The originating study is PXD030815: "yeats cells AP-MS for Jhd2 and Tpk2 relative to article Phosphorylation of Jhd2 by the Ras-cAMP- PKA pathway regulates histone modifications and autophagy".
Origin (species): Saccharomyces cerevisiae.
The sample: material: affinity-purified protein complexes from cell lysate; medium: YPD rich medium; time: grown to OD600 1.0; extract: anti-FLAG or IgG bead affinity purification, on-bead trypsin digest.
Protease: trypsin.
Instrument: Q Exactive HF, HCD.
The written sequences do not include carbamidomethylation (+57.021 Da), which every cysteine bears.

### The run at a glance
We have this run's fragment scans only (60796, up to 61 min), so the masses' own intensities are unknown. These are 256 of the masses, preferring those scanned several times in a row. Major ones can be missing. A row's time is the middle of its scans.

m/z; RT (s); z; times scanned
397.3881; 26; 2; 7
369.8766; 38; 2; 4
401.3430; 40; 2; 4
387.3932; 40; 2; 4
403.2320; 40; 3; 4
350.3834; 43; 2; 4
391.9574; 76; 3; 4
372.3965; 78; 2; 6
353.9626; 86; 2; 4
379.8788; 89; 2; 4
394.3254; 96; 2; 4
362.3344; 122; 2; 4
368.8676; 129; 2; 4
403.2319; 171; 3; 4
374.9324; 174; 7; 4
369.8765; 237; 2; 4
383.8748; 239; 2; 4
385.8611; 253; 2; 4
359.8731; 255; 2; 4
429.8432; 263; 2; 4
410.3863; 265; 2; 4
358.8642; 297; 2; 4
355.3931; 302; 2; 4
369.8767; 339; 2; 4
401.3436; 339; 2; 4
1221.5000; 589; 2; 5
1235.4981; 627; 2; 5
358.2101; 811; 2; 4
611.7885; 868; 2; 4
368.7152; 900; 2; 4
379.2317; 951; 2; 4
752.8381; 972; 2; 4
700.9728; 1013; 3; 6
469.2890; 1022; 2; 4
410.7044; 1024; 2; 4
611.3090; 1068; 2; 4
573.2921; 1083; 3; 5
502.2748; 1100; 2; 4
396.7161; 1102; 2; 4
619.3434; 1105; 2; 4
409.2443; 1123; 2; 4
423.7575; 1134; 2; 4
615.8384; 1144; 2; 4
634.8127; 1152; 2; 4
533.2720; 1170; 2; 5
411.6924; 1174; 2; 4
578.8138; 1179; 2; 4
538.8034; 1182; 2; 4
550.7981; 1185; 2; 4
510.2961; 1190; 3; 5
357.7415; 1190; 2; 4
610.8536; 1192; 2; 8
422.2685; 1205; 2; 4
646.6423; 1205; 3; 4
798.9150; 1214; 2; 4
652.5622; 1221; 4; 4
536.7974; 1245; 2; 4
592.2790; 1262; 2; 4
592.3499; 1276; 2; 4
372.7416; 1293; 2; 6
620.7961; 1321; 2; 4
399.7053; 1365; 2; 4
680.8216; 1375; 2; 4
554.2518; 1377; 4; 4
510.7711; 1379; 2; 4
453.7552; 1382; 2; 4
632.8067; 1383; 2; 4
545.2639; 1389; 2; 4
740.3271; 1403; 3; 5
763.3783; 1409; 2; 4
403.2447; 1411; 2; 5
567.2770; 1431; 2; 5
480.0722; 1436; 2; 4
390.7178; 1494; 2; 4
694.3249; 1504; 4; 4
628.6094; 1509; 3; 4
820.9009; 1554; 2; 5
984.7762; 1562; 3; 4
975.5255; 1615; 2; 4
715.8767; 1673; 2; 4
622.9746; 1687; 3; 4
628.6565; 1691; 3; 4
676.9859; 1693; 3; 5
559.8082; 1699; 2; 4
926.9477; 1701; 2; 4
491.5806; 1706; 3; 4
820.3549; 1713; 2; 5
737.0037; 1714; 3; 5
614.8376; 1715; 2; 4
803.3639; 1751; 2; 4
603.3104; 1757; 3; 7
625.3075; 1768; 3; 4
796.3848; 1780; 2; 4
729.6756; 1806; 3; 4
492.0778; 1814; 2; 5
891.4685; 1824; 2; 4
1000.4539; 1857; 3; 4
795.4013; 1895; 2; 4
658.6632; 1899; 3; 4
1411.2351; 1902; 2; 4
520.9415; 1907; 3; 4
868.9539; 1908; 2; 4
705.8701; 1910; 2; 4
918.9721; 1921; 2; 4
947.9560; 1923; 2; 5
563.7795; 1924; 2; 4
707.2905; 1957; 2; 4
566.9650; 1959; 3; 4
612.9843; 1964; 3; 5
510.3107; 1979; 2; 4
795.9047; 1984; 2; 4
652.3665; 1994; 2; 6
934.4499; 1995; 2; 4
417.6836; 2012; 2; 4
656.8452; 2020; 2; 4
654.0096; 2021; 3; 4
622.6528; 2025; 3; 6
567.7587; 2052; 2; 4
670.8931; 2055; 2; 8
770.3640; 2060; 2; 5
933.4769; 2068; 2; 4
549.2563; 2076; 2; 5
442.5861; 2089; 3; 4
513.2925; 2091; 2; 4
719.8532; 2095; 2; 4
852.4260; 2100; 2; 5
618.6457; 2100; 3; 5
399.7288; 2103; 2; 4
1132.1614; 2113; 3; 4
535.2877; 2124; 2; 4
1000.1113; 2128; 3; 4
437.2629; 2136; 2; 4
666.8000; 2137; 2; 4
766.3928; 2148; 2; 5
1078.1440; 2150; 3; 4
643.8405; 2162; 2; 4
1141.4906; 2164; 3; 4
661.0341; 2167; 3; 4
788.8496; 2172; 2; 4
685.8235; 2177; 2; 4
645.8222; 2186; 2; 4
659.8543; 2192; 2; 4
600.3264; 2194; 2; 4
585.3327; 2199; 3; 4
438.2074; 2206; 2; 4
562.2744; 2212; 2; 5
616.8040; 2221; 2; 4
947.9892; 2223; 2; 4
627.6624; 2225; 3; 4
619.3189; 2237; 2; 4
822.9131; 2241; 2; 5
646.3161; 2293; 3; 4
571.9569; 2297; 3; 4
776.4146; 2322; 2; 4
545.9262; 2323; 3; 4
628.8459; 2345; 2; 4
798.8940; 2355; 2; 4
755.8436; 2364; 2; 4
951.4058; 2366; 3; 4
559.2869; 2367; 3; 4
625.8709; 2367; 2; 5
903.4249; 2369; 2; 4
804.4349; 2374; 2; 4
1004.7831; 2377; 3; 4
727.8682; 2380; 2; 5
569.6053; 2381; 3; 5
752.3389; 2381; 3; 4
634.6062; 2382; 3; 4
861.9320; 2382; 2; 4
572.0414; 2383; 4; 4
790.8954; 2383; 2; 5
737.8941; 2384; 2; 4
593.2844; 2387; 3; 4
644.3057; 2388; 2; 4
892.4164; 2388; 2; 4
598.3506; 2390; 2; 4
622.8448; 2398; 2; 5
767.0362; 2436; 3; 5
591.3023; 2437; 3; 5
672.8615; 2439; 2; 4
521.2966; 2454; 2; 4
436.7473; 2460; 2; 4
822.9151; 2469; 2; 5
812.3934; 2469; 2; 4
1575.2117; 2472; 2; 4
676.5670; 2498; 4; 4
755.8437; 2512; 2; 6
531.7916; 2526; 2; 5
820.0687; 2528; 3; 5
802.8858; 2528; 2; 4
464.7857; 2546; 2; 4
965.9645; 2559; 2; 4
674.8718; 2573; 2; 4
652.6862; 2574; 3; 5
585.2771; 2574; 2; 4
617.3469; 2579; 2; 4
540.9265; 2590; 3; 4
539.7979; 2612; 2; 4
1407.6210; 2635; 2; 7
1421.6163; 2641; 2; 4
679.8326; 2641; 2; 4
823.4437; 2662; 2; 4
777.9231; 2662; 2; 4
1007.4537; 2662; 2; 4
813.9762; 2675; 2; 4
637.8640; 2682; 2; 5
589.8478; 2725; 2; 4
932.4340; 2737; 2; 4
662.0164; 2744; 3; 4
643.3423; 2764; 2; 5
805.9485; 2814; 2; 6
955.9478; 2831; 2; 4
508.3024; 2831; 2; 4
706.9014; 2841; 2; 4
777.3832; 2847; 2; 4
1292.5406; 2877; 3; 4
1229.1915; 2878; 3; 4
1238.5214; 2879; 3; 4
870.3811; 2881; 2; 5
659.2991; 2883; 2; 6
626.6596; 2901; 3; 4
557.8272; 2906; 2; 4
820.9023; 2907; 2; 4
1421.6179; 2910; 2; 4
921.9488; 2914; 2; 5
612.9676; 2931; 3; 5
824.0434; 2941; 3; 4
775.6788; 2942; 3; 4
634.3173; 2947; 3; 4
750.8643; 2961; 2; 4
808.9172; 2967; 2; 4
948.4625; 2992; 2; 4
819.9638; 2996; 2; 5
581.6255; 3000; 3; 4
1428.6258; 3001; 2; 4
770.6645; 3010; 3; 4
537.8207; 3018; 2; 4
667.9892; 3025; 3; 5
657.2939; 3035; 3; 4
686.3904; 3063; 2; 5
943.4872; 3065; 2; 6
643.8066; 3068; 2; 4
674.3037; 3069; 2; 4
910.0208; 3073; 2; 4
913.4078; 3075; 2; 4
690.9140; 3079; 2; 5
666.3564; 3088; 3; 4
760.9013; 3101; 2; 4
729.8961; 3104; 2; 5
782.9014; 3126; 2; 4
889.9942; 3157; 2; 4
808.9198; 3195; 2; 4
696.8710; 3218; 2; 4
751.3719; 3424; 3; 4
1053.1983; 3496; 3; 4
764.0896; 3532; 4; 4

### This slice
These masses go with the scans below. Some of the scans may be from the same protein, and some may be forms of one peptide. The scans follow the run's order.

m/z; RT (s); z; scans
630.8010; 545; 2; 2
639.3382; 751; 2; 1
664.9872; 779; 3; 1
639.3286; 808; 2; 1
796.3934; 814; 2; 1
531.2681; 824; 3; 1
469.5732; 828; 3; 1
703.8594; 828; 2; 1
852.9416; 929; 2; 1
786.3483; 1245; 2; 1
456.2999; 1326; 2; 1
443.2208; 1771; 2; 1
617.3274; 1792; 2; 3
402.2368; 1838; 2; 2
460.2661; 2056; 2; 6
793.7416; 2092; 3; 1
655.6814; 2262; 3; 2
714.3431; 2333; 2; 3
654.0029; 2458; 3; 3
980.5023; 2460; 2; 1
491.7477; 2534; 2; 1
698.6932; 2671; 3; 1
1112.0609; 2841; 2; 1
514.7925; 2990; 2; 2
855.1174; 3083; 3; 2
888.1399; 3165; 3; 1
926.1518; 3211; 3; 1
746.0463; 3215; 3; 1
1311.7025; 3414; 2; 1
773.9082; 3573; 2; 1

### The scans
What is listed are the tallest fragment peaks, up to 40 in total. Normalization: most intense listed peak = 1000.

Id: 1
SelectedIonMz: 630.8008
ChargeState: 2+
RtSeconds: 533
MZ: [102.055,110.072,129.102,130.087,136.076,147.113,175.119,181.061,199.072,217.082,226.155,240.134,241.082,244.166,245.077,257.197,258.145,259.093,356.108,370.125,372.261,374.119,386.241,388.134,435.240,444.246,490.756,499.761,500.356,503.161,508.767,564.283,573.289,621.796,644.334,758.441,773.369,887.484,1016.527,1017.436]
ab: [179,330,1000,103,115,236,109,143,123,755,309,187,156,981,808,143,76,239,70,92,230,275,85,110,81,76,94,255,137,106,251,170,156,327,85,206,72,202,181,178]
ID: DEEEEEKKPK
Probability correct: 99%
Alternatives: none close
From: ATP-dependent molecular chaperone HSC82 (HSC82, P15108)
Marked peaks: 147.113 is y1, 244.166 is y2, 372.261 is y3, 500.356 is y4, 758.441 is y6, 887.484 is y7, 444.246 is y7 2+, 1016.527 is y8, 508.767 is y8 2+, 573.289 is y9 2+, 245.077 is b2, 374.119 is b3, 503.161 is b4, 1017.436 is b8, 129.102 is y1-H2O, 130.087 is y1-NH3, 226.155 is y2-H2O, 435.240 is y7-H2O 2+, 499.761 is y8-H2O 2+, 564.283 is y9-H2O 2+, 356.108 is b3-H2O, 217.082 is a2, 621.796 is precursor-H2O 2+, 240.134 is internal-EK-H2O, 241.082 is internal-EE-H2O, 257.197 is internal-KK, 258.145 is internal-EK, 259.093 is internal-EE, 370.125 is internal-EEE-H2O, 386.241 is internal-EKK, 388.134 is internal-EEE, 102.055 is imm E

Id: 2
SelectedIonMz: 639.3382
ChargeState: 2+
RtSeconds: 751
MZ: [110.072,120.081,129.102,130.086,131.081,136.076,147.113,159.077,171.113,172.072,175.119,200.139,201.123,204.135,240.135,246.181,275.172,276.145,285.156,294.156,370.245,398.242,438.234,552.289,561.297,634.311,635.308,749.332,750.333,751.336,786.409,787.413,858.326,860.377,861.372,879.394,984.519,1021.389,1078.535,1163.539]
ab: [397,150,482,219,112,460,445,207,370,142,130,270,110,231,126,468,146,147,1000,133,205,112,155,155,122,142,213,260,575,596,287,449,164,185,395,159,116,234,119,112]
ID: GVHTGQFIYAGK
Probability correct: 99%
Alternatives: none close
From: Large ribosomal subunit protein uL2B (RPL2B, P0CX46)
Marked peaks: 147.113 is y1, 204.135 is y2, 275.172 is y3, 438.234 is y4, 984.519 is y9, 561.297 is y10 2+, 294.156 is b3, 130.086 is y1-NH3, 552.289 is y10-H2O 2+, 276.145 is b3-H2O, 129.102 is a2, 110.072 is imm H, 120.081 is imm F, 136.076 is imm Y

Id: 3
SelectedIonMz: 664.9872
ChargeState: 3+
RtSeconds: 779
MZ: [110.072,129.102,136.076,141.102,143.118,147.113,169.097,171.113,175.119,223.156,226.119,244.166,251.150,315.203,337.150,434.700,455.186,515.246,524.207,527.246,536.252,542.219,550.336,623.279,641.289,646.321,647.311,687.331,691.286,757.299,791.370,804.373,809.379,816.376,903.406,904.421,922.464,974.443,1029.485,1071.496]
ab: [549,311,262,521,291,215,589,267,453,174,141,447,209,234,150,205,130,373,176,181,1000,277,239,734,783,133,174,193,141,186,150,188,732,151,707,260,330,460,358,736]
ID: TESHSVPAIPASEEQDAPK
Probability correct: 99%
Alternatives: none close
From: Ribosome assembly protein RRB1 (RRB1, Q04225)
Marked peaks: 147.113 is y1, 244.166 is y2, 315.203 is y3, 687.331 is y6, 816.376 is y7, 903.406 is y8, 974.443 is y9, 1071.496 is y10, 536.252 is y10 2+, 455.186 is b4, 542.219 is b5, 641.289 is b6, 809.379 is b8, 922.464 is b9, 129.102 is y1-H2O, 527.246 is y10-H2O 2+, 524.207 is b5-H2O, 623.279 is b6-H2O, 791.370 is b8-H2O, 141.102 is internal-PA-CO, 169.097 is internal-PA, 110.072 is imm H

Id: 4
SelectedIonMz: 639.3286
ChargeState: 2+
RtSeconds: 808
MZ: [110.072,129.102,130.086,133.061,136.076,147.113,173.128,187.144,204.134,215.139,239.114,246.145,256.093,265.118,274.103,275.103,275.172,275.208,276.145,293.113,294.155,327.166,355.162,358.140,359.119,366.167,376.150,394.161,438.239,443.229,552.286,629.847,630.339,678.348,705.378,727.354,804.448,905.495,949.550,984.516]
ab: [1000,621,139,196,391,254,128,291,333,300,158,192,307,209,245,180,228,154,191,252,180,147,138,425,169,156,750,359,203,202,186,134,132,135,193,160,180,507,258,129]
Same precursor as scan 2. Recurring here: that scan's b3, y1, y2, y3, y4 and y9.
ID: GVHTGQFIYAGK
Probability correct: 90%
Alternatives: none close
From: Large ribosomal subunit protein uL2B (RPL2B, P0CX46)
Marked peaks: 147.113 is y1, 204.134 is y2, 275.172 is y3, 438.239 is y4, 984.516 is y9, 294.155 is b3, 727.354 is b7, 130.086 is y1-NH3, 552.286 is y10-H2O 2+, 276.145 is b3-H2O, 129.102 is a2, 110.072 is imm H, 136.076 is imm Y

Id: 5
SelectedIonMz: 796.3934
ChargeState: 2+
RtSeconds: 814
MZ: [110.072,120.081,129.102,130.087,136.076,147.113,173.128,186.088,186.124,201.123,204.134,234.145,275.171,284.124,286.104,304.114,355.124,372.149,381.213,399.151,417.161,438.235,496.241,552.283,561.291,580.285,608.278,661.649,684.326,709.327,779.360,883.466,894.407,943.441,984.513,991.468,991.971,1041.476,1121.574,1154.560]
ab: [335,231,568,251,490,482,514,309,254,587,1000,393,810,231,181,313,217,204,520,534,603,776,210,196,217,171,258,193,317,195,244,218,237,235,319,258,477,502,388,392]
Compared with scan 2, the neutral mass is about 314.11 Da heavier. Shared peaks include that scan's y1, y2, y3, y4, y9 and y10 2+. Shifted by that mass: that scan's b3 to 608.278 (b6 here).
ID: ANEGVHTGQFIYAGK
Probability correct: 99%
Alternatives: none close
From: Large ribosomal subunit protein uL2B (RPL2B, P0CX46)
Marked peaks: 147.113 is y1, 204.134 is y2, 275.171 is y3, 438.235 is y4, 883.466 is y8, 984.513 is y9, 1121.574 is y10, 561.291 is y10 2+, 186.088 is b2, 372.149 is b4, 608.278 is b6, 709.327 is b7, 894.407 is b9, 1041.476 is b10, 1154.560 is b11, 129.102 is y1-H2O, 130.087 is y1-NH3, 186.124 is y2-H2O, 552.283 is y10-H2O 2+, 355.124 is b4-NH3, 580.285 is a6, 110.072 is imm H, 120.081 is imm F, 136.076 is imm Y

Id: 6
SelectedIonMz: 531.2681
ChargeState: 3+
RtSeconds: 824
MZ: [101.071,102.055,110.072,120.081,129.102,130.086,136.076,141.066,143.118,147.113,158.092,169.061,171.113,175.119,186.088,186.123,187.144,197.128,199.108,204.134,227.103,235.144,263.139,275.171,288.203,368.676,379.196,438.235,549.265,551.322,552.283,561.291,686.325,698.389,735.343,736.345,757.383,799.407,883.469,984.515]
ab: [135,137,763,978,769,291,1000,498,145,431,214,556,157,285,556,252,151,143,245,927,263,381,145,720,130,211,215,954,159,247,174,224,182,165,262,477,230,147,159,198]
Same neutral mass as scan 5, at another charge and at about the same time. The peaks in common include that scan's b2, y1, y2, y3, y4, y8, y9 and y10 2+.
ID: ANEGVHTGQFIYAGK
Probability correct: 99%
Alternatives: none close
From: Large ribosomal subunit protein uL2B (RPL2B, P0CX46)
Marked peaks: 147.113 is y1, 204.134 is y2, 275.171 is y3, 438.235 is y4, 551.322 is y5, 698.389 is y6, 883.469 is y8, 984.515 is y9, 561.291 is y10 2+, 186.088 is b2, 129.102 is y1-H2O, 130.086 is y1-NH3, 186.123 is y2-H2O, 552.283 is y10-H2O 2+, 169.061 is b2-NH3, 686.325 is b13-NH3 2+, 158.092 is a2, 101.071 is imm Q, 102.055 is imm E, 110.072 is imm H, 120.081 is imm F, 136.076 is imm Y

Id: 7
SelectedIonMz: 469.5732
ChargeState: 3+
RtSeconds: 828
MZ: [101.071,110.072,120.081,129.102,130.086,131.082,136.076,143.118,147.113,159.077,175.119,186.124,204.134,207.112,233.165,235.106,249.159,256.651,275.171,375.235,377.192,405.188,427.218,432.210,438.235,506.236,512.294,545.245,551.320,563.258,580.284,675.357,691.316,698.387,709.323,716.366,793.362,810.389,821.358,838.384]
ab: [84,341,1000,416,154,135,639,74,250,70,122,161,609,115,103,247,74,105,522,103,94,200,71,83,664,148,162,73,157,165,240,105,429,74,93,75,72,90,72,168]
Relative to scan 2, this peptide measures about 129.04 Da heavier. Shared peaks include that scan's y1, y2, y3 and y4.
ID: EGVHTGQFIYAGK
Probability correct: 99%
Alternatives: none close
From: Large ribosomal subunit protein uL2B (RPL2B, P0CX46)
Marked peaks: 147.113 is y1, 204.134 is y2, 275.171 is y3, 438.235 is y4, 551.320 is y5, 698.387 is y6, 709.323 is b7, 129.102 is y1-H2O, 130.086 is y1-NH3, 186.124 is y2-H2O, 405.188 is b4-H2O, 506.236 is b5-H2O, 563.258 is b6-H2O, 691.316 is b7-H2O, 838.384 is b8-H2O, 159.077 is a2, 207.112 is internal-YA-CO, 235.106 is internal-YA, 101.071 is imm Q, 110.072 is imm H, 120.081 is imm F, 136.076 is imm Y

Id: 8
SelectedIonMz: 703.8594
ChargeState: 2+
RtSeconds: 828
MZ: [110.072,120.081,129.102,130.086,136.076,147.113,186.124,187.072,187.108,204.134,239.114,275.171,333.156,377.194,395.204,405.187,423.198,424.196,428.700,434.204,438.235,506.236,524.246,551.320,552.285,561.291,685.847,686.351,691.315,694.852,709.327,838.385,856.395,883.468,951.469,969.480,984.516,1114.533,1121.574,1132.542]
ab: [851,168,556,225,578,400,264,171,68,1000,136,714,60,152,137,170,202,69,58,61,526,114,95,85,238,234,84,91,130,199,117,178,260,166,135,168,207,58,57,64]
The same neutral mass as scan 7, in a different charge state and at about the same time. The peaks in common include scan 7's b7, y1, y2, y3, y4 and y5.
ID: EGVHTGQFIYAGK
Probability correct: 99%
Alternatives: none close
From: Large ribosomal subunit protein uL2B (RPL2B, P0CX46)
Marked peaks: 147.113 is y1, 204.134 is y2, 275.171 is y3, 438.235 is y4, 551.320 is y5, 883.468 is y8, 984.516 is y9, 1121.574 is y10, 561.291 is y10 2+, 187.072 is b2, 423.198 is b4, 524.246 is b5, 709.327 is b7, 856.395 is b8, 428.700 is b8 2+, 969.480 is b9, 1132.542 is b10, 129.102 is y1-H2O, 130.086 is y1-NH3, 186.124 is y2-H2O, 187.108 is y2-NH3, 552.285 is y10-H2O 2+, 405.187 is b4-H2O, 506.236 is b5-H2O, 691.315 is b7-H2O, 838.385 is b8-H2O, 951.469 is b9-H2O, 1114.533 is b10-H2O, 395.204 is a4, 694.852 is precursor-H2O 2+, 239.114 is internal-HT, 333.156 is internal-GQF, 424.196 is internal-HTGQ, 434.204 is internal-TGQF, 110.072 is imm H, 120.081 is imm F, 136.076 is imm Y

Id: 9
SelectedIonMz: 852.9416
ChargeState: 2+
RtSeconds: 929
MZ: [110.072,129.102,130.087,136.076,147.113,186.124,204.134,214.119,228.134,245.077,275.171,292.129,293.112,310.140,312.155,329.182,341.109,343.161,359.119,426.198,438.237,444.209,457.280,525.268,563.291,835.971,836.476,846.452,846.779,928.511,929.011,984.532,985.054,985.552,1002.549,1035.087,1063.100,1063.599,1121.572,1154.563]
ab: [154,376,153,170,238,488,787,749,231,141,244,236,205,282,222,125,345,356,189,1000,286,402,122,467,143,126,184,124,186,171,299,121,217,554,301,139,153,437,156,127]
Compared with scan 6, the neutral mass is about 113.09 Da heavier. The peaks in common include that scan's y1, y2, y3 and y4.
ID: IANEGVHTGQFIYAGK
Probability correct: 90%
Alternatives: none close
From: Large ribosomal subunit protein uL2B (RPL2B, P0CX46)
Marked peaks: 147.113 is y1, 204.134 is y2, 275.171 is y3, 438.237 is y4, 1121.572 is y10, 1154.563 is b11, 129.102 is y1-H2O, 130.087 is y1-NH3, 186.124 is y2-H2O, 292.129 is internal-YAG, 110.072 is imm H, 136.076 is imm Y

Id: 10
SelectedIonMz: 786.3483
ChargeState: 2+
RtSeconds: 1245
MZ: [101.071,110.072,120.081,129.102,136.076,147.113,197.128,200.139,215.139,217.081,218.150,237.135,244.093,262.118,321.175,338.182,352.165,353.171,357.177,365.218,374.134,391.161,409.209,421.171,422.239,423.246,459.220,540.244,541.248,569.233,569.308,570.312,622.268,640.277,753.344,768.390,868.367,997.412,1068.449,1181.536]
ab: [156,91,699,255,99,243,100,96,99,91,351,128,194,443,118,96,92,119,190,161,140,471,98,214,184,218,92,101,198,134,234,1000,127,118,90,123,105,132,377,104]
ID: FNEIAEDSEQFDK
Probability correct: 99%
Alternatives: none close
From: ATP-dependent molecular chaperone HSC82 (HSC82, P15108)
Marked peaks: 147.113 is y1, 409.209 is y3, 753.344 is y6, 868.367 is y7, 997.412 is y8, 1068.449 is y9, 1181.536 is y10, 262.118 is b2, 391.161 is b3, 129.102 is y1-H2O, 374.134 is b3-NH3, 357.177 is internal-NEI, 101.071 is imm Q, 120.081 is imm F

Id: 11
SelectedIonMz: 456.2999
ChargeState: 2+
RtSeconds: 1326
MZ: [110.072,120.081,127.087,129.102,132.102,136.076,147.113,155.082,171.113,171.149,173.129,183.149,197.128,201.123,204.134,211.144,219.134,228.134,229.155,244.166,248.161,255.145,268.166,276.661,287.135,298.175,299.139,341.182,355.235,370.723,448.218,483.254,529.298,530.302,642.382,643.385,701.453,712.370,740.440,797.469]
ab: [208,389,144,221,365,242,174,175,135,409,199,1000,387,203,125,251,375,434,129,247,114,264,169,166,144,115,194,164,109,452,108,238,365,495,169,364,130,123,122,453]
ID: unidentified

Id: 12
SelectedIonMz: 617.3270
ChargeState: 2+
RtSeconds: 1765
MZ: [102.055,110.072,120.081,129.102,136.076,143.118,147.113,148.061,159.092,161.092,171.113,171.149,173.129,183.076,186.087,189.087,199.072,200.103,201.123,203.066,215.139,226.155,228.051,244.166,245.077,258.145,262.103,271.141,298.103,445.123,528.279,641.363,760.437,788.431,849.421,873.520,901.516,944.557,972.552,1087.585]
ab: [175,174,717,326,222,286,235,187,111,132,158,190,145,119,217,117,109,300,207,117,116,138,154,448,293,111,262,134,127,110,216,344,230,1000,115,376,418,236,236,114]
ID: LREEIFIANE
Probability correct: 99%
Alternatives: none close
From: Large ribosomal subunit protein uL2B (RPL2B, P0CX46)
Marked peaks: 148.061 is y1, 262.103 is y2, 528.279 is b4, 641.363 is b5, 788.431 is b6, 901.516 is b7, 972.552 is b8, 245.077 is y2-NH3, 760.437 is a6, 873.520 is a7, 944.557 is a8, 102.055 is imm E, 120.081 is imm F

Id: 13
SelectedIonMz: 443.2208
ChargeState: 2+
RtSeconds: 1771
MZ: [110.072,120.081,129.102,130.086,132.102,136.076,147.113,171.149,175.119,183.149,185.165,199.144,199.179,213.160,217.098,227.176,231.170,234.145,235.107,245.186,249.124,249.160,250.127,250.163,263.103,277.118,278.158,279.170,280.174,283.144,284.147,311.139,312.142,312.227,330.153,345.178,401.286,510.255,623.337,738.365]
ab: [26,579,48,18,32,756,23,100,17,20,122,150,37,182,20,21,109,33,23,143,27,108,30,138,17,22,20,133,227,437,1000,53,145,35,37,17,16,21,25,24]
ID: FDLFESK
Probability correct: 85%
Alternatives: none close
From: ATP-dependent molecular chaperone HSC82 (HSC82, P15108) (or a close relative)
Marked peaks: 147.113 is y1, 234.145 is y2, 510.255 is y4, 623.337 is y5, 738.365 is y6, 263.103 is b2, 129.102 is y1-H2O, 130.086 is y1-NH3, 345.178 is y3-H2O, 235.107 is a2, 120.081 is imm F

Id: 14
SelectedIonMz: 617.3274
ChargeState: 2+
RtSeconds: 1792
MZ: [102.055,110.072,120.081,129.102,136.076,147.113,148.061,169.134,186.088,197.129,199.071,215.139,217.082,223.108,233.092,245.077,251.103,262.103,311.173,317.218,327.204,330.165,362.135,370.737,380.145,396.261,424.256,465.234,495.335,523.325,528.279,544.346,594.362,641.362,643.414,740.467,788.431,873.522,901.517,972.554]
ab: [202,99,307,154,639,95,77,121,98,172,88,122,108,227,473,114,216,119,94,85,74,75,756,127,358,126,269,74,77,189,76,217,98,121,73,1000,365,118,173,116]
Same precursor as scan 12 and at about the same time. Shared peaks include that scan's b4, b5, b6, b7, b8, y1 and y2.
ID: LREEIFIANE
Probability correct: 99%
Alternatives: none close
From: Large ribosomal subunit protein uL2B (RPL2B, P0CX46)
Marked peaks: 148.061 is y1, 262.103 is y2, 528.279 is b4, 641.362 is b5, 788.431 is b6, 901.517 is b7, 972.554 is b8, 245.077 is y2-NH3, 873.522 is a7, 102.055 is imm E, 120.081 is imm F

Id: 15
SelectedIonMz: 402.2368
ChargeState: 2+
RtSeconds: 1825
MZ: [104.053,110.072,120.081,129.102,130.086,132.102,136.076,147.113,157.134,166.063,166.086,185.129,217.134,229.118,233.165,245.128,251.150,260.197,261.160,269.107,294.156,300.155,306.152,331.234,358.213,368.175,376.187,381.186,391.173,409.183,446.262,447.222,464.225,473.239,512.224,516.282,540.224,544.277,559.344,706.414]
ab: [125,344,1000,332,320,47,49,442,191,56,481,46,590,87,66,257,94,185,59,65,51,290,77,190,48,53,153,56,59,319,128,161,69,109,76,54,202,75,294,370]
ID: PFLDALK
Probability correct: 99%
Alternatives: none close
From: ATP-dependent molecular chaperone HSC82 (HSC82, P15108) (or a close relative)
Marked peaks: 147.113 is y1, 260.197 is y2, 331.234 is y3, 446.262 is y4, 559.344 is y5, 706.414 is y6, 245.128 is b2, 358.213 is b3, 473.239 is b4, 544.277 is b5, 129.102 is y1-H2O, 130.086 is y1-NH3, 217.134 is a2, 516.282 is a5, 157.134 is internal-AL-CO, 185.129 is internal-AL, 229.118 is internal-LD, 233.165 is internal-FL-CO, 261.160 is internal-FL, 300.155 is internal-LDA, 376.187 is internal-FLD, 447.222 is internal-FLDA, 120.081 is imm F

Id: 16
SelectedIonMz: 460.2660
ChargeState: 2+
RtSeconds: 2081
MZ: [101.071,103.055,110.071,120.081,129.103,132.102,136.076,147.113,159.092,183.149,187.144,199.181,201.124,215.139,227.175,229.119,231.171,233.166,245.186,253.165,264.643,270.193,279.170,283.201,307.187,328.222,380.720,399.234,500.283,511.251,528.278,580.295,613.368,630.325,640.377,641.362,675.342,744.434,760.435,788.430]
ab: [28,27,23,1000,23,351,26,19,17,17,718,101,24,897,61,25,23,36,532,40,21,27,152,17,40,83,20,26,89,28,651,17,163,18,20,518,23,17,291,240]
Relative to scan 12, the neutral mass is about 314.12 Da lighter. Shared peaks include that scan's b4, b5 and b6.
ID: LREEIFI
Probability correct: 95%
Alternatives: none close
From: Large ribosomal subunit protein uL2B (RPL2B, P0CX46)
Marked peaks: 132.102 is y1, 279.170 is y2, 270.193 is b2, 399.234 is b3, 528.278 is b4, 264.643 is b4 2+, 641.362 is b5, 788.430 is b6, 253.165 is b2-NH3, 511.251 is b4-NH3, 500.283 is a4, 613.368 is a5, 760.435 is a6, 120.081 is imm F

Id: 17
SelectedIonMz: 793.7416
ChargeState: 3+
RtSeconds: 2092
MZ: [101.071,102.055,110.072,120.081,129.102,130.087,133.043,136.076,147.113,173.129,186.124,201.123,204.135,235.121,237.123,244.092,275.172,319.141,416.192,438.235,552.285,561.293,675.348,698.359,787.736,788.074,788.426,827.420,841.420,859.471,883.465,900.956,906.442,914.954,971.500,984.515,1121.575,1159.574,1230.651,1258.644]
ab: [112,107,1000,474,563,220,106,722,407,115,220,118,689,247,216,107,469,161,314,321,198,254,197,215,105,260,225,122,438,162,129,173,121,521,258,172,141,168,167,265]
Against scan 9, this peptide measures about 674.33 Da heavier. Recurring here: that scan's y1, y2, y3, y4 and y10.
ID: REEIFIANEGVHTGQFIYAGK
Probability correct: 99%
Alternatives: none close
From: Large ribosomal subunit protein uL2B (RPL2B, P0CX46)
Marked peaks: 147.113 is y1, 204.135 is y2, 275.172 is y3, 438.235 is y4, 883.465 is y8, 984.515 is y9, 1121.575 is y10, 561.293 is y10 2+, 675.348 is b5, 788.426 is b6, 859.471 is b7, 1159.574 is b10, 1258.644 is b11, 698.359 is b12 2+, 841.420 is b15 2+, 914.954 is b16 2+, 971.500 is b17 2+, 129.102 is y1-H2O, 130.087 is y1-NH3, 186.124 is y2-H2O, 552.285 is y10-H2O 2+, 906.442 is b16-NH3 2+, 1230.651 is a11, 787.736 is precursor-H2O 3+, 788.074 is precursor-NH3 3+, 244.092 is internal-NE, 101.071 is imm Q, 102.055 is imm E, 110.072 is imm H, 120.081 is imm F, 136.076 is imm Y

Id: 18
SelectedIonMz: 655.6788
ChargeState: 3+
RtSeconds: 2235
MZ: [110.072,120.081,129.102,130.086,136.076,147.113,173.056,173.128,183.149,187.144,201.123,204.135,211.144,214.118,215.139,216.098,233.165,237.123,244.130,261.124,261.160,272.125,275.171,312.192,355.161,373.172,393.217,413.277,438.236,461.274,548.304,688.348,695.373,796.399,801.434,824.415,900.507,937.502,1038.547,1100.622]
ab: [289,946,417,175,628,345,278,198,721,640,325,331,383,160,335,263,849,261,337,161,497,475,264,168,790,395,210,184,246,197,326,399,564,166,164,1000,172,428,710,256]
Against scan 9, this peptide measures about 260.15 Da heavier. Shared peaks include scan 9's y1, y2, y3 and y4.
ID: IFIANEGVHTGQFIYAGK
Probability correct: 90%
Alternatives: none close
From: Large ribosomal subunit protein uL2B (RPL2B, P0CX46)
Marked peaks: 147.113 is y1, 204.135 is y2, 275.171 is y3, 438.236 is y4, 796.399 is y15 2+, 261.160 is b2, 129.102 is y1-H2O, 130.086 is y1-NH3, 233.165 is a2, 110.072 is imm H, 120.081 is imm F, 136.076 is imm Y

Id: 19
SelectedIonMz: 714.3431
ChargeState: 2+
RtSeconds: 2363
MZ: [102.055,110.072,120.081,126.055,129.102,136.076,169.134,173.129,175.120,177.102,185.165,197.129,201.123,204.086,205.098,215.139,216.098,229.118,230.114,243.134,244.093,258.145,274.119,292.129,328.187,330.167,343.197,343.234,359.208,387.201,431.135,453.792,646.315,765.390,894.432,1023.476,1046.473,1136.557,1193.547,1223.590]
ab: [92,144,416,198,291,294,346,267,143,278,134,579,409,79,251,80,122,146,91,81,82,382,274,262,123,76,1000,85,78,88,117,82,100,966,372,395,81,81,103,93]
ID: GFSLEEPTSFASR
Probability correct: 99%
Alternatives: none close
From: ATP-dependent molecular chaperone HSC82 (HSC82, P15108)
Marked peaks: 175.120 is y1, 765.390 is y7, 894.432 is y8, 1023.476 is y9, 1136.557 is y10, 1223.590 is y11, 205.098 is b2, 292.129 is b3, 274.119 is b3-H2O, 387.201 is b4-H2O, 177.102 is a2, 330.167 is internal-SLE, 102.055 is imm E, 120.081 is imm F

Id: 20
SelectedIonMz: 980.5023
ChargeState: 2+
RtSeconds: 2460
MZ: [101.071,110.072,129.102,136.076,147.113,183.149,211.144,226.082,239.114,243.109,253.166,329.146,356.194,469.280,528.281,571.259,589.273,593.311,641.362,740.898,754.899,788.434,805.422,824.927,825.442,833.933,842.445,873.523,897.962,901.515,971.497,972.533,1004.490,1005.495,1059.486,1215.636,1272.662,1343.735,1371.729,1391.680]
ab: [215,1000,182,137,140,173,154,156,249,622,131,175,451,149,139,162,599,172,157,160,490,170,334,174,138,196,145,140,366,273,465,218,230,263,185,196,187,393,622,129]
Against scan 14, the neutral mass is about 726.35 Da heavier. Shared peaks include that scan's b4, b5, b6 and b7.
ID: LREEIFIANEGVHTGQF
Probability correct: 99%
Alternatives: none close
From: Large ribosomal subunit protein uL2B (RPL2B, P0CX46)
Marked peaks: 589.273 is y5, 1059.486 is y10, 528.281 is b4, 641.362 is b5, 788.434 is b6, 901.515 is b7, 1215.636 is b10, 1272.662 is b11, 1371.729 is b12, 754.899 is b13 2+, 805.422 is b14 2+, 833.933 is b15 2+, 897.962 is b16 2+, 571.259 is y5-H2O, 253.166 is b2-NH3, 824.927 is b15-H2O 2+, 873.523 is a7, 1343.735 is a12, 971.497 is precursor-H2O 2+, 239.114 is internal-HT, 101.071 is imm Q, 110.072 is imm H

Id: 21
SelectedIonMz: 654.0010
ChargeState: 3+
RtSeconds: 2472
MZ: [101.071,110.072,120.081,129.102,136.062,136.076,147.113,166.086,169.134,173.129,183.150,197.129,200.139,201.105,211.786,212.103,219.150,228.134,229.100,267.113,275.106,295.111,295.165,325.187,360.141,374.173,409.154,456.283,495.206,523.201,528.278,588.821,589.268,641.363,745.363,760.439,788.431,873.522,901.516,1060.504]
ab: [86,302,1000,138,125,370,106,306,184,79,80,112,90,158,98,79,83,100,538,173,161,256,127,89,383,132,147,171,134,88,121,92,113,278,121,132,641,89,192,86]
The same neutral mass as scan 20, in a different charge state and at about the same time. Recurring here: scan 20's b4, b5, b6, b7 and y5.
ID: LREEIFIANEGVHTGQF
Probability correct: 90%
Alternatives: none close
From: Large ribosomal subunit protein uL2B (RPL2B, P0CX46)
Marked peaks: 166.086 is y1, 589.268 is y5, 745.363 is y7, 528.278 is b4, 641.363 is b5, 788.431 is b6, 901.516 is b7, 760.439 is a6, 873.522 is a7, 101.071 is imm Q, 110.072 is imm H, 120.081 is imm F

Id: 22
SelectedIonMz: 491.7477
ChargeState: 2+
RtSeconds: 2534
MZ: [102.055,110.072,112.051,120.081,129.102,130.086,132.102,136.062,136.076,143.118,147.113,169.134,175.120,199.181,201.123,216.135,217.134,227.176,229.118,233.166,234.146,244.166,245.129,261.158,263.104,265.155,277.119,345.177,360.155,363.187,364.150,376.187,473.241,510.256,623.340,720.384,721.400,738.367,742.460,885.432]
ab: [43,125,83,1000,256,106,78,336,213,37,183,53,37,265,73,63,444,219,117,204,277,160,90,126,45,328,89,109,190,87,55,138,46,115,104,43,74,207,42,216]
Relative to scan 13, the neutral mass is about 97.05 Da heavier. The peaks in common include that scan's y1, y2, y4, y5 and y6. Shifted by that mass: scan 13's b2 to 360.155 (b3 here).
ID: PFDLFESK
Probability correct: 99%
Alternatives: none close
From: ATP-dependent molecular chaperone HSC82 (HSC82, P15108) (or a close relative)
Marked peaks: 147.113 is y1, 234.146 is y2, 363.187 is y3, 510.256 is y4, 623.340 is y5, 738.367 is y6, 885.432 is y7, 245.129 is b2, 360.155 is b3, 473.241 is b4, 129.102 is y1-H2O, 130.086 is y1-NH3, 216.135 is y2-H2O, 345.177 is y3-H2O, 217.134 is a2, 201.123 is internal-DL-CO, 229.118 is internal-DL, 233.166 is internal-LF-CO, 261.158 is internal-LF, 263.104 is internal-FD, 277.119 is internal-FE, 364.150 is internal-FES, 376.187 is internal-FDL, 102.055 is imm E, 120.081 is imm F

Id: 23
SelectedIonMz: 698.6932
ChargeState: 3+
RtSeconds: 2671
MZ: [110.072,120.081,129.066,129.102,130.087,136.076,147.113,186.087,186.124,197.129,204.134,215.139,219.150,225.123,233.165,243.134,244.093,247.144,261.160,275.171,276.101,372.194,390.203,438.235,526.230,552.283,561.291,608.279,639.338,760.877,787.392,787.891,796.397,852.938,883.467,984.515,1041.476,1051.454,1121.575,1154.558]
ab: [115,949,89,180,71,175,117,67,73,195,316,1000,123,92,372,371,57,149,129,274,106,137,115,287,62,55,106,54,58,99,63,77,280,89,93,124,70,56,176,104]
Compared with scan 18, the neutral mass is about 129.04 Da heavier. Recurring here: scan 18's y1, y2, y3, y4 and y15 2+. Shifted by that mass: scan 18's b2 to 390.203 (b3 here).
ID: EIFIANEGVHTGQFIYAGK
Probability correct: 99%
Alternatives: none close
From: Large ribosomal subunit protein uL2B (RPL2B, P0CX46)
Marked peaks: 147.113 is y1, 204.134 is y2, 275.171 is y3, 438.235 is y4, 883.467 is y8, 984.515 is y9, 1121.575 is y10, 561.291 is y10 2+, 639.338 is y12 2+, 760.877 is y14 2+, 796.397 is y15 2+, 852.938 is y16 2+, 243.134 is b2, 390.203 is b3, 129.102 is y1-H2O, 130.087 is y1-NH3, 186.124 is y2-H2O, 552.283 is y10-H2O 2+, 787.392 is y15-H2O 2+, 787.891 is y15-NH3 2+, 225.123 is b2-H2O, 372.194 is b3-H2O, 215.139 is a2, 129.066 is internal-AG, 186.087 is internal-AN, 233.165 is internal-IF-CO, 244.093 is internal-NE, 261.160 is internal-IF, 110.072 is imm H, 120.081 is imm F, 136.076 is imm Y

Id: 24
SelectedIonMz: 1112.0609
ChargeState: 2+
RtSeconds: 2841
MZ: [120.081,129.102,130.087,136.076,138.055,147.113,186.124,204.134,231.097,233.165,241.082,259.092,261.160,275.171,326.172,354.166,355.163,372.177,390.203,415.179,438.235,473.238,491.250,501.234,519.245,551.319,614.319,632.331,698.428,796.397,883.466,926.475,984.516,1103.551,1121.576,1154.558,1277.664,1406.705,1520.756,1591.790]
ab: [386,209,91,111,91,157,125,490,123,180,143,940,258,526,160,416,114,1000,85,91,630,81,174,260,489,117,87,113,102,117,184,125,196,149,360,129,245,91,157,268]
Relative to scan 23, this peptide measures about 129.05 Da heavier. Recurring here: scan 23's y1, y2, y3, y4, y8, y9, y10 and y15 2+. Moved by the same mass: that scan's b2 to 372.177 (b3 here), b3 to 519.245 (b4 here).
ID: EEIFIANEGVHTGQFIYAGK
Probability correct: 99%
Alternatives: none close
From: Large ribosomal subunit protein uL2B (RPL2B, P0CX46)
Marked peaks: 147.113 is y1, 204.134 is y2, 275.171 is y3, 438.235 is y4, 551.319 is y5, 883.466 is y8, 984.516 is y9, 1121.576 is y10, 1277.664 is y12, 1406.705 is y13, 1520.756 is y14, 1591.790 is y15, 796.397 is y15 2+, 926.475 is y17 2+, 259.092 is b2, 372.177 is b3, 519.245 is b4, 632.331 is b5, 129.102 is y1-H2O, 130.087 is y1-NH3, 186.124 is y2-H2O, 241.082 is b2-H2O, 354.166 is b3-H2O, 501.234 is b4-H2O, 614.319 is b5-H2O, 231.097 is a2, 491.250 is a4, 1103.551 is precursor-NH3 2+, 233.165 is internal-IF-CO, 261.160 is internal-IF, 390.203 is internal-EIF, 120.081 is imm F, 136.076 is imm Y

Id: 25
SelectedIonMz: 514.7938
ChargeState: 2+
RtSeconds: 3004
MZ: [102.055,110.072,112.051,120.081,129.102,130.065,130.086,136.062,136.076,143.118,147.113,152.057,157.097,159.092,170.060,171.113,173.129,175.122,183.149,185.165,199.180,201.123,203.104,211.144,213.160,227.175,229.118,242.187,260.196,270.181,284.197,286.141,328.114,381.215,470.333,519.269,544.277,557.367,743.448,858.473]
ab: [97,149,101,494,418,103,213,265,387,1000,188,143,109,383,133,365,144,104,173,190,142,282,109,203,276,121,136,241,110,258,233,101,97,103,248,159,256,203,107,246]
ID: GLDWSPLIK
Probability correct: 99%
Alternatives: none close
From: Ribosome assembly protein RRB1 (RRB1, Q04225)
Marked peaks: 147.113 is y1, 260.196 is y2, 470.333 is y4, 557.367 is y5, 743.448 is y6, 858.473 is y7, 171.113 is b2, 286.141 is b3, 129.102 is y1-H2O, 130.086 is y1-NH3, 242.187 is y2-H2O, 270.181 is y5-H2O 2+, 143.118 is a2, 159.092 is imm W

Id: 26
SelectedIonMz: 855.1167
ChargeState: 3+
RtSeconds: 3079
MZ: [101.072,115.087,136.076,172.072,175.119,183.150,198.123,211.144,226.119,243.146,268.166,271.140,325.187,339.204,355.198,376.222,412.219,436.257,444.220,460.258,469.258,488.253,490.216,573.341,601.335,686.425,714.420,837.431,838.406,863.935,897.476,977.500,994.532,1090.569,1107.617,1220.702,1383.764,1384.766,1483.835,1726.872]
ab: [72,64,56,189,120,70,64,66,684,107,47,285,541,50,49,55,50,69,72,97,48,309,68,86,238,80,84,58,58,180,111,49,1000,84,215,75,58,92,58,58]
ID: GNVLPLGSVPEGTIVSNVEEKPGDR
Probability correct: 90%
Alternatives: none close
From: Large ribosomal subunit protein uL2B (RPL2B, P0CX46)
Marked peaks: 175.119 is y1, 444.220 is y4, 1726.872 is y16, 863.935 is y16 2+, 1090.569 is y21 2+, 172.072 is b2, 271.140 is b3, 243.146 is a3

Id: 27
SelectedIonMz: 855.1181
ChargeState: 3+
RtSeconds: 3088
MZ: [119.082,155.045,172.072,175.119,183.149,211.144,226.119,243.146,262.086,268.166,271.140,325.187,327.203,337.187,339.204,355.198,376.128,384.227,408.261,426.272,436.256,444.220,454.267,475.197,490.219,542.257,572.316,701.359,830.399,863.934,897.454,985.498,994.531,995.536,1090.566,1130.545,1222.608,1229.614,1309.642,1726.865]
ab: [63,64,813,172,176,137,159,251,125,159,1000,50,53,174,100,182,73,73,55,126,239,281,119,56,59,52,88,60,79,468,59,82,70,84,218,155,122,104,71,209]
Same precursor as scan 26 and at about the same time. The peaks in common include that scan's b2, b3, y1, y4, y16, y16 2+ and y21 2+.
ID: GNVLPLGSVPEGTIVSNVEEKPGDR
Probability correct: 99%
Alternatives: none close
From: Large ribosomal subunit protein uL2B (RPL2B, P0CX46)
Marked peaks: 175.119 is y1, 444.220 is y4, 572.316 is y5, 701.359 is y6, 830.399 is y7, 1130.545 is y10, 1229.614 is y11, 1726.865 is y16, 863.934 is y16 2+, 985.498 is y19 2+, 1090.566 is y21 2+, 172.072 is b2, 271.140 is b3, 384.227 is b4, 155.045 is b2-NH3, 243.146 is a3, 183.149 is internal-LP-CO, 211.144 is internal-LP, 268.166 is internal-PLG, 327.203 is internal-NVL, 337.187 is internal-EKP-H2O, 355.198 is internal-EKP, 454.267 is internal-PLGSV

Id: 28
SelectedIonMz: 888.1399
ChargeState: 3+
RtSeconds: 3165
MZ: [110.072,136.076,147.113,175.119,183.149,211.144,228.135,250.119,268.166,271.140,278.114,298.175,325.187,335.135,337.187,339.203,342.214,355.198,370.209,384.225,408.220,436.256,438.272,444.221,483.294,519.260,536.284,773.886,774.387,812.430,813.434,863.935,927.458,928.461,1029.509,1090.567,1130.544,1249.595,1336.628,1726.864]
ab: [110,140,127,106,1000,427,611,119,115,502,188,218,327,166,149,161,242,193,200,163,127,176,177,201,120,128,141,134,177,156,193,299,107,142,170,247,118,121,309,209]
Relative to scan 27, this peptide measures about 99.07 Da heavier. Recurring here: that scan's y1, y4, y10, y16, y16 2+ and y21 2+. Moved by the same mass: that scan's b2 to 271.140 (b3 here), b3 to 370.209 (b4 here), b4 to 483.294 (b5 here).
ID: VGNVLPLGSVPEGTIVSNVEEKPGDR
Probability correct: 90%
Alternatives: none close
From: Large ribosomal subunit protein uL2B (RPL2B, P0CX46)
Marked peaks: 175.119 is y1, 444.221 is y4, 1130.544 is y10, 1726.864 is y16, 863.935 is y16 2+, 1090.567 is y21 2+, 271.140 is b3, 370.209 is b4, 483.294 is b5, 342.214 is a4, 268.166 is internal-PLG, 337.187 is internal-EKP-H2O, 355.198 is internal-EKP, 384.225 is internal-GNVL

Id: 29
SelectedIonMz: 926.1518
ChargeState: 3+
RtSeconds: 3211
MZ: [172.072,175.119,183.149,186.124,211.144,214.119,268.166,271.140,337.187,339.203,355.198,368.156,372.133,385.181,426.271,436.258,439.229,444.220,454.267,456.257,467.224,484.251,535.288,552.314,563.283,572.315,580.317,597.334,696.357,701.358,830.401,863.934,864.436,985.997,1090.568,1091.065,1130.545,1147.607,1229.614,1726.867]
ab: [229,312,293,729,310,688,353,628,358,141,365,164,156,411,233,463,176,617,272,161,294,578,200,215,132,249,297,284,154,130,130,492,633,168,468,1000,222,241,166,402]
Relative to scan 28, the neutral mass is about 114.04 Da heavier. Recurring here: that scan's y1, y4, y10, y16, y16 2+ and y21 2+. Shifted by that mass: that scan's b3 to 385.181 (b4 here), b4 to 484.251 (b5 here), b5 to 597.334 (b6 here).
ID: NVGNVLPLGSVPEGTIVSNVEEKPGDR
Probability correct: 99%
Alternatives: none close
From: Large ribosomal subunit protein uL2B (RPL2B, P0CX46)
Marked peaks: 175.119 is y1, 444.220 is y4, 572.315 is y5, 701.358 is y6, 830.401 is y7, 1130.545 is y10, 1229.614 is y11, 1726.867 is y16, 863.934 is y16 2+, 1090.568 is y21 2+, 214.119 is b2, 271.140 is b3, 385.181 is b4, 484.251 is b5, 597.334 is b6, 368.156 is b4-NH3, 467.224 is b5-NH3, 186.124 is a2, 456.257 is a5, 172.072 is internal-GN, 183.149 is internal-LP-CO, 211.144 is internal-LP, 268.166 is internal-PLG, 337.187 is internal-EKP-H2O, 355.198 is internal-EKP, 454.267 is internal-PLGSV, 864.436 is y16 2+ iso1, 1091.065 is y21 2+ iso1

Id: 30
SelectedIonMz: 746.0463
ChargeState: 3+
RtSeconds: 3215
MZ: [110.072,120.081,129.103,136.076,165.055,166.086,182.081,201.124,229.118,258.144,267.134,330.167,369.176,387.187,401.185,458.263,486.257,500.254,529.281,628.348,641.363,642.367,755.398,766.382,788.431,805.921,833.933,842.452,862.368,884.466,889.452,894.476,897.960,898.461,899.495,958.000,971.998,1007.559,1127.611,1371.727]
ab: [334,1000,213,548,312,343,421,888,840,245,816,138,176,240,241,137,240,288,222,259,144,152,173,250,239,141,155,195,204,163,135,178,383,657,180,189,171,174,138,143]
Relative to scan 20, this peptide measures about 276.13 Da heavier. Shared peaks include that scan's b5, b6, b12, b15 2+ and b16 2+.
ID: LREEIFIANEGVHTGQFIY
Probability correct: 85%
Alternatives: none close
From: Large ribosomal subunit protein uL2B (RPL2B, P0CX46)
Marked peaks: 182.081 is y1, 641.363 is b5, 788.431 is b6, 1371.727 is b12, 833.933 is b15 2+, 897.960 is b16 2+, 889.452 is b16-NH3 2+, 110.072 is imm H, 120.081 is imm F, 136.076 is imm Y, 898.461 is b16 2+ iso1

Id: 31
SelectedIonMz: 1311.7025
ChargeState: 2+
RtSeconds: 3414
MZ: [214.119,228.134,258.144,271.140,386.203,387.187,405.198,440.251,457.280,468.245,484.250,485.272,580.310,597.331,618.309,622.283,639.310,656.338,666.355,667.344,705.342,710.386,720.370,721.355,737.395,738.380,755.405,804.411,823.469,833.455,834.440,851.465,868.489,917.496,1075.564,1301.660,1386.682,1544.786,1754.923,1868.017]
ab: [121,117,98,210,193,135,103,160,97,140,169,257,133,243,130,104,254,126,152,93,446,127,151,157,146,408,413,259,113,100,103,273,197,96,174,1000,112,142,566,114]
ID: ASLNVGNVLPLGSVPEGTIVSNVEEK
Probability correct: 99%
Alternatives: none close
From: Large ribosomal subunit protein uL2B (RPL2B, P0CX46)
Marked peaks: 405.198 is y3, 618.309 is y5, 705.342 is y6, 804.411 is y7, 917.496 is y8, 1075.564 is y10, 1301.660 is y12, 1544.786 is y15, 1754.923 is y17, 1868.017 is y18, 386.203 is b4, 485.272 is b5, 656.338 is b7, 755.405 is b8, 868.489 is b9, 258.144 is y2-H2O, 387.187 is y3-H2O, 468.245 is b5-NH3, 639.310 is b7-NH3, 737.395 is b8-H2O, 738.380 is b8-NH3, 851.465 is b9-NH3, 457.280 is a5, 214.119 is internal-NV, 228.134 is internal-LN, 271.140 is internal-NVG

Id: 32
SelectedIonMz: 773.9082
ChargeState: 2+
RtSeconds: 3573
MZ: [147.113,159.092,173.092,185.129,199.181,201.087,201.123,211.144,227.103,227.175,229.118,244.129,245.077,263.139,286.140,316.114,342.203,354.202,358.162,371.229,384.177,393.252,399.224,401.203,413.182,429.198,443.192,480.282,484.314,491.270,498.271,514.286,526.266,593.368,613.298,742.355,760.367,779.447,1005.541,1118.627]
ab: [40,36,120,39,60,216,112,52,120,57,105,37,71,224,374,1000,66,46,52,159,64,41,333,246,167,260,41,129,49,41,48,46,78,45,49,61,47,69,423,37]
ID: AEDLIPEWLSFVK
Probability correct: 99%
Alternatives: none close
From: ATP-dependent molecular chaperone HSC82 (HSC82, P15108) (or a close relative)
Marked peaks: 147.113 is y1, 393.252 is y3, 480.282 is y4, 593.368 is y5, 779.447 is y6, 1005.541 is y8, 1118.627 is y9, 201.087 is b2, 316.114 is b3, 429.198 is b4, 173.092 is a2, 401.203 is a4, 199.181 is internal-LI-CO, 201.123 is internal-LS, 211.144 is internal-IP, 227.103 is internal-PE, 227.175 is internal-LI, 229.118 is internal-DL, 245.077 is internal-ED, 342.203 is internal-DLI, 358.162 is internal-EDL, 413.182 is internal-PEW, 526.266 is internal-IPEW, 613.298 is internal-PEWLS, 760.367 is internal-PEWLSF, 159.092 is imm W

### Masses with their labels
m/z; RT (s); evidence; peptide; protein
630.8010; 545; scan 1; DEEEEEKKPK; HSC82
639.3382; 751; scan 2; GVHTGQFIYAGK; RPL2B
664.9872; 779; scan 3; TESHSVPAIPASEEQDAPK; RRB1
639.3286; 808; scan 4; GVHTGQFIYAGK; RPL2B
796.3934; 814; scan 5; ANEGVHTGQFIYAGK; RPL2B
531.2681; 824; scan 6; ANEGVHTGQFIYAGK; RPL2B
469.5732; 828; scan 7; EGVHTGQFIYAGK; RPL2B
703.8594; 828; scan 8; EGVHTGQFIYAGK; RPL2B
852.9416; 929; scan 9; IANEGVHTGQFIYAGK; RPL2B
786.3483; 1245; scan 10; FNEIAEDSEQFDK; HSC82
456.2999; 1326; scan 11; unknown; -
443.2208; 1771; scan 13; FDLFESK; HSC82 (or a close relative)
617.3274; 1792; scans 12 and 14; LREEIFIANE; RPL2B
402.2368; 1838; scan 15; PFLDALK; HSC82 (or a close relative)
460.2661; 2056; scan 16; LREEIFI; RPL2B
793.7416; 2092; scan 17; REEIFIANEGVHTGQFIYAGK; RPL2B
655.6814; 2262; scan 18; IFIANEGVHTGQFIYAGK; RPL2B
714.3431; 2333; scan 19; GFSLEEPTSFASR; HSC82
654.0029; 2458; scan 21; LREEIFIANEGVHTGQF; RPL2B
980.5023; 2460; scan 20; LREEIFIANEGVHTGQF; RPL2B
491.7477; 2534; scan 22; PFDLFESK; HSC82 (or a close relative)
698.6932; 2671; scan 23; EIFIANEGVHTGQFIYAGK; RPL2B
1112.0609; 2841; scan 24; EEIFIANEGVHTGQFIYAGK; RPL2B
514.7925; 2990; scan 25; GLDWSPLIK; RRB1
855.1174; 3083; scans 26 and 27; GNVLPLGSVPEGTIVSNVEEKPGDR; RPL2B
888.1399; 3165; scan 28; VGNVLPLGSVPEGTIVSNVEEKPGDR; RPL2B
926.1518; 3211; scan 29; NVGNVLPLGSVPEGTIVSNVEEKPGDR; RPL2B
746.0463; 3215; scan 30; LREEIFIANEGVHTGQFIY; RPL2B
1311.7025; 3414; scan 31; ASLNVGNVLPLGSVPEGTIVSNVEEK; RPL2B
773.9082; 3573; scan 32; AEDLIPEWLSFVK; HSC82 (or a close relative)

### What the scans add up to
- Scans 1, 10, 13, 15, 19, 22 and 32: 7 peptides of ATP-dependent molecular chaperone HSC82 (HSC82, P15108). These scans cover residues 243-252, 324-331, 350-362, 400-412, 482-488 and 651-663 of its 705 residues. 4 of the peptides could also come from a close relative.
- Scans 2, 4, 5, 6, 7, 8, 9, 12, 14, 16, 17, 18, 20, 21, 23, 24, 26, 27, 28, 29, 30 and 31: 16 peptides of Large ribosomal subunit protein uL2B (RPL2B, P0CX46). These scans cover residues 71-92 and 94-123 of its 254 residues.
- Scans 3 and 25: 2 peptides of Ribosome assembly protein RRB1 (RRB1, Q04225). These scans cover residues 20-38 and 278-286 of its 511 residues.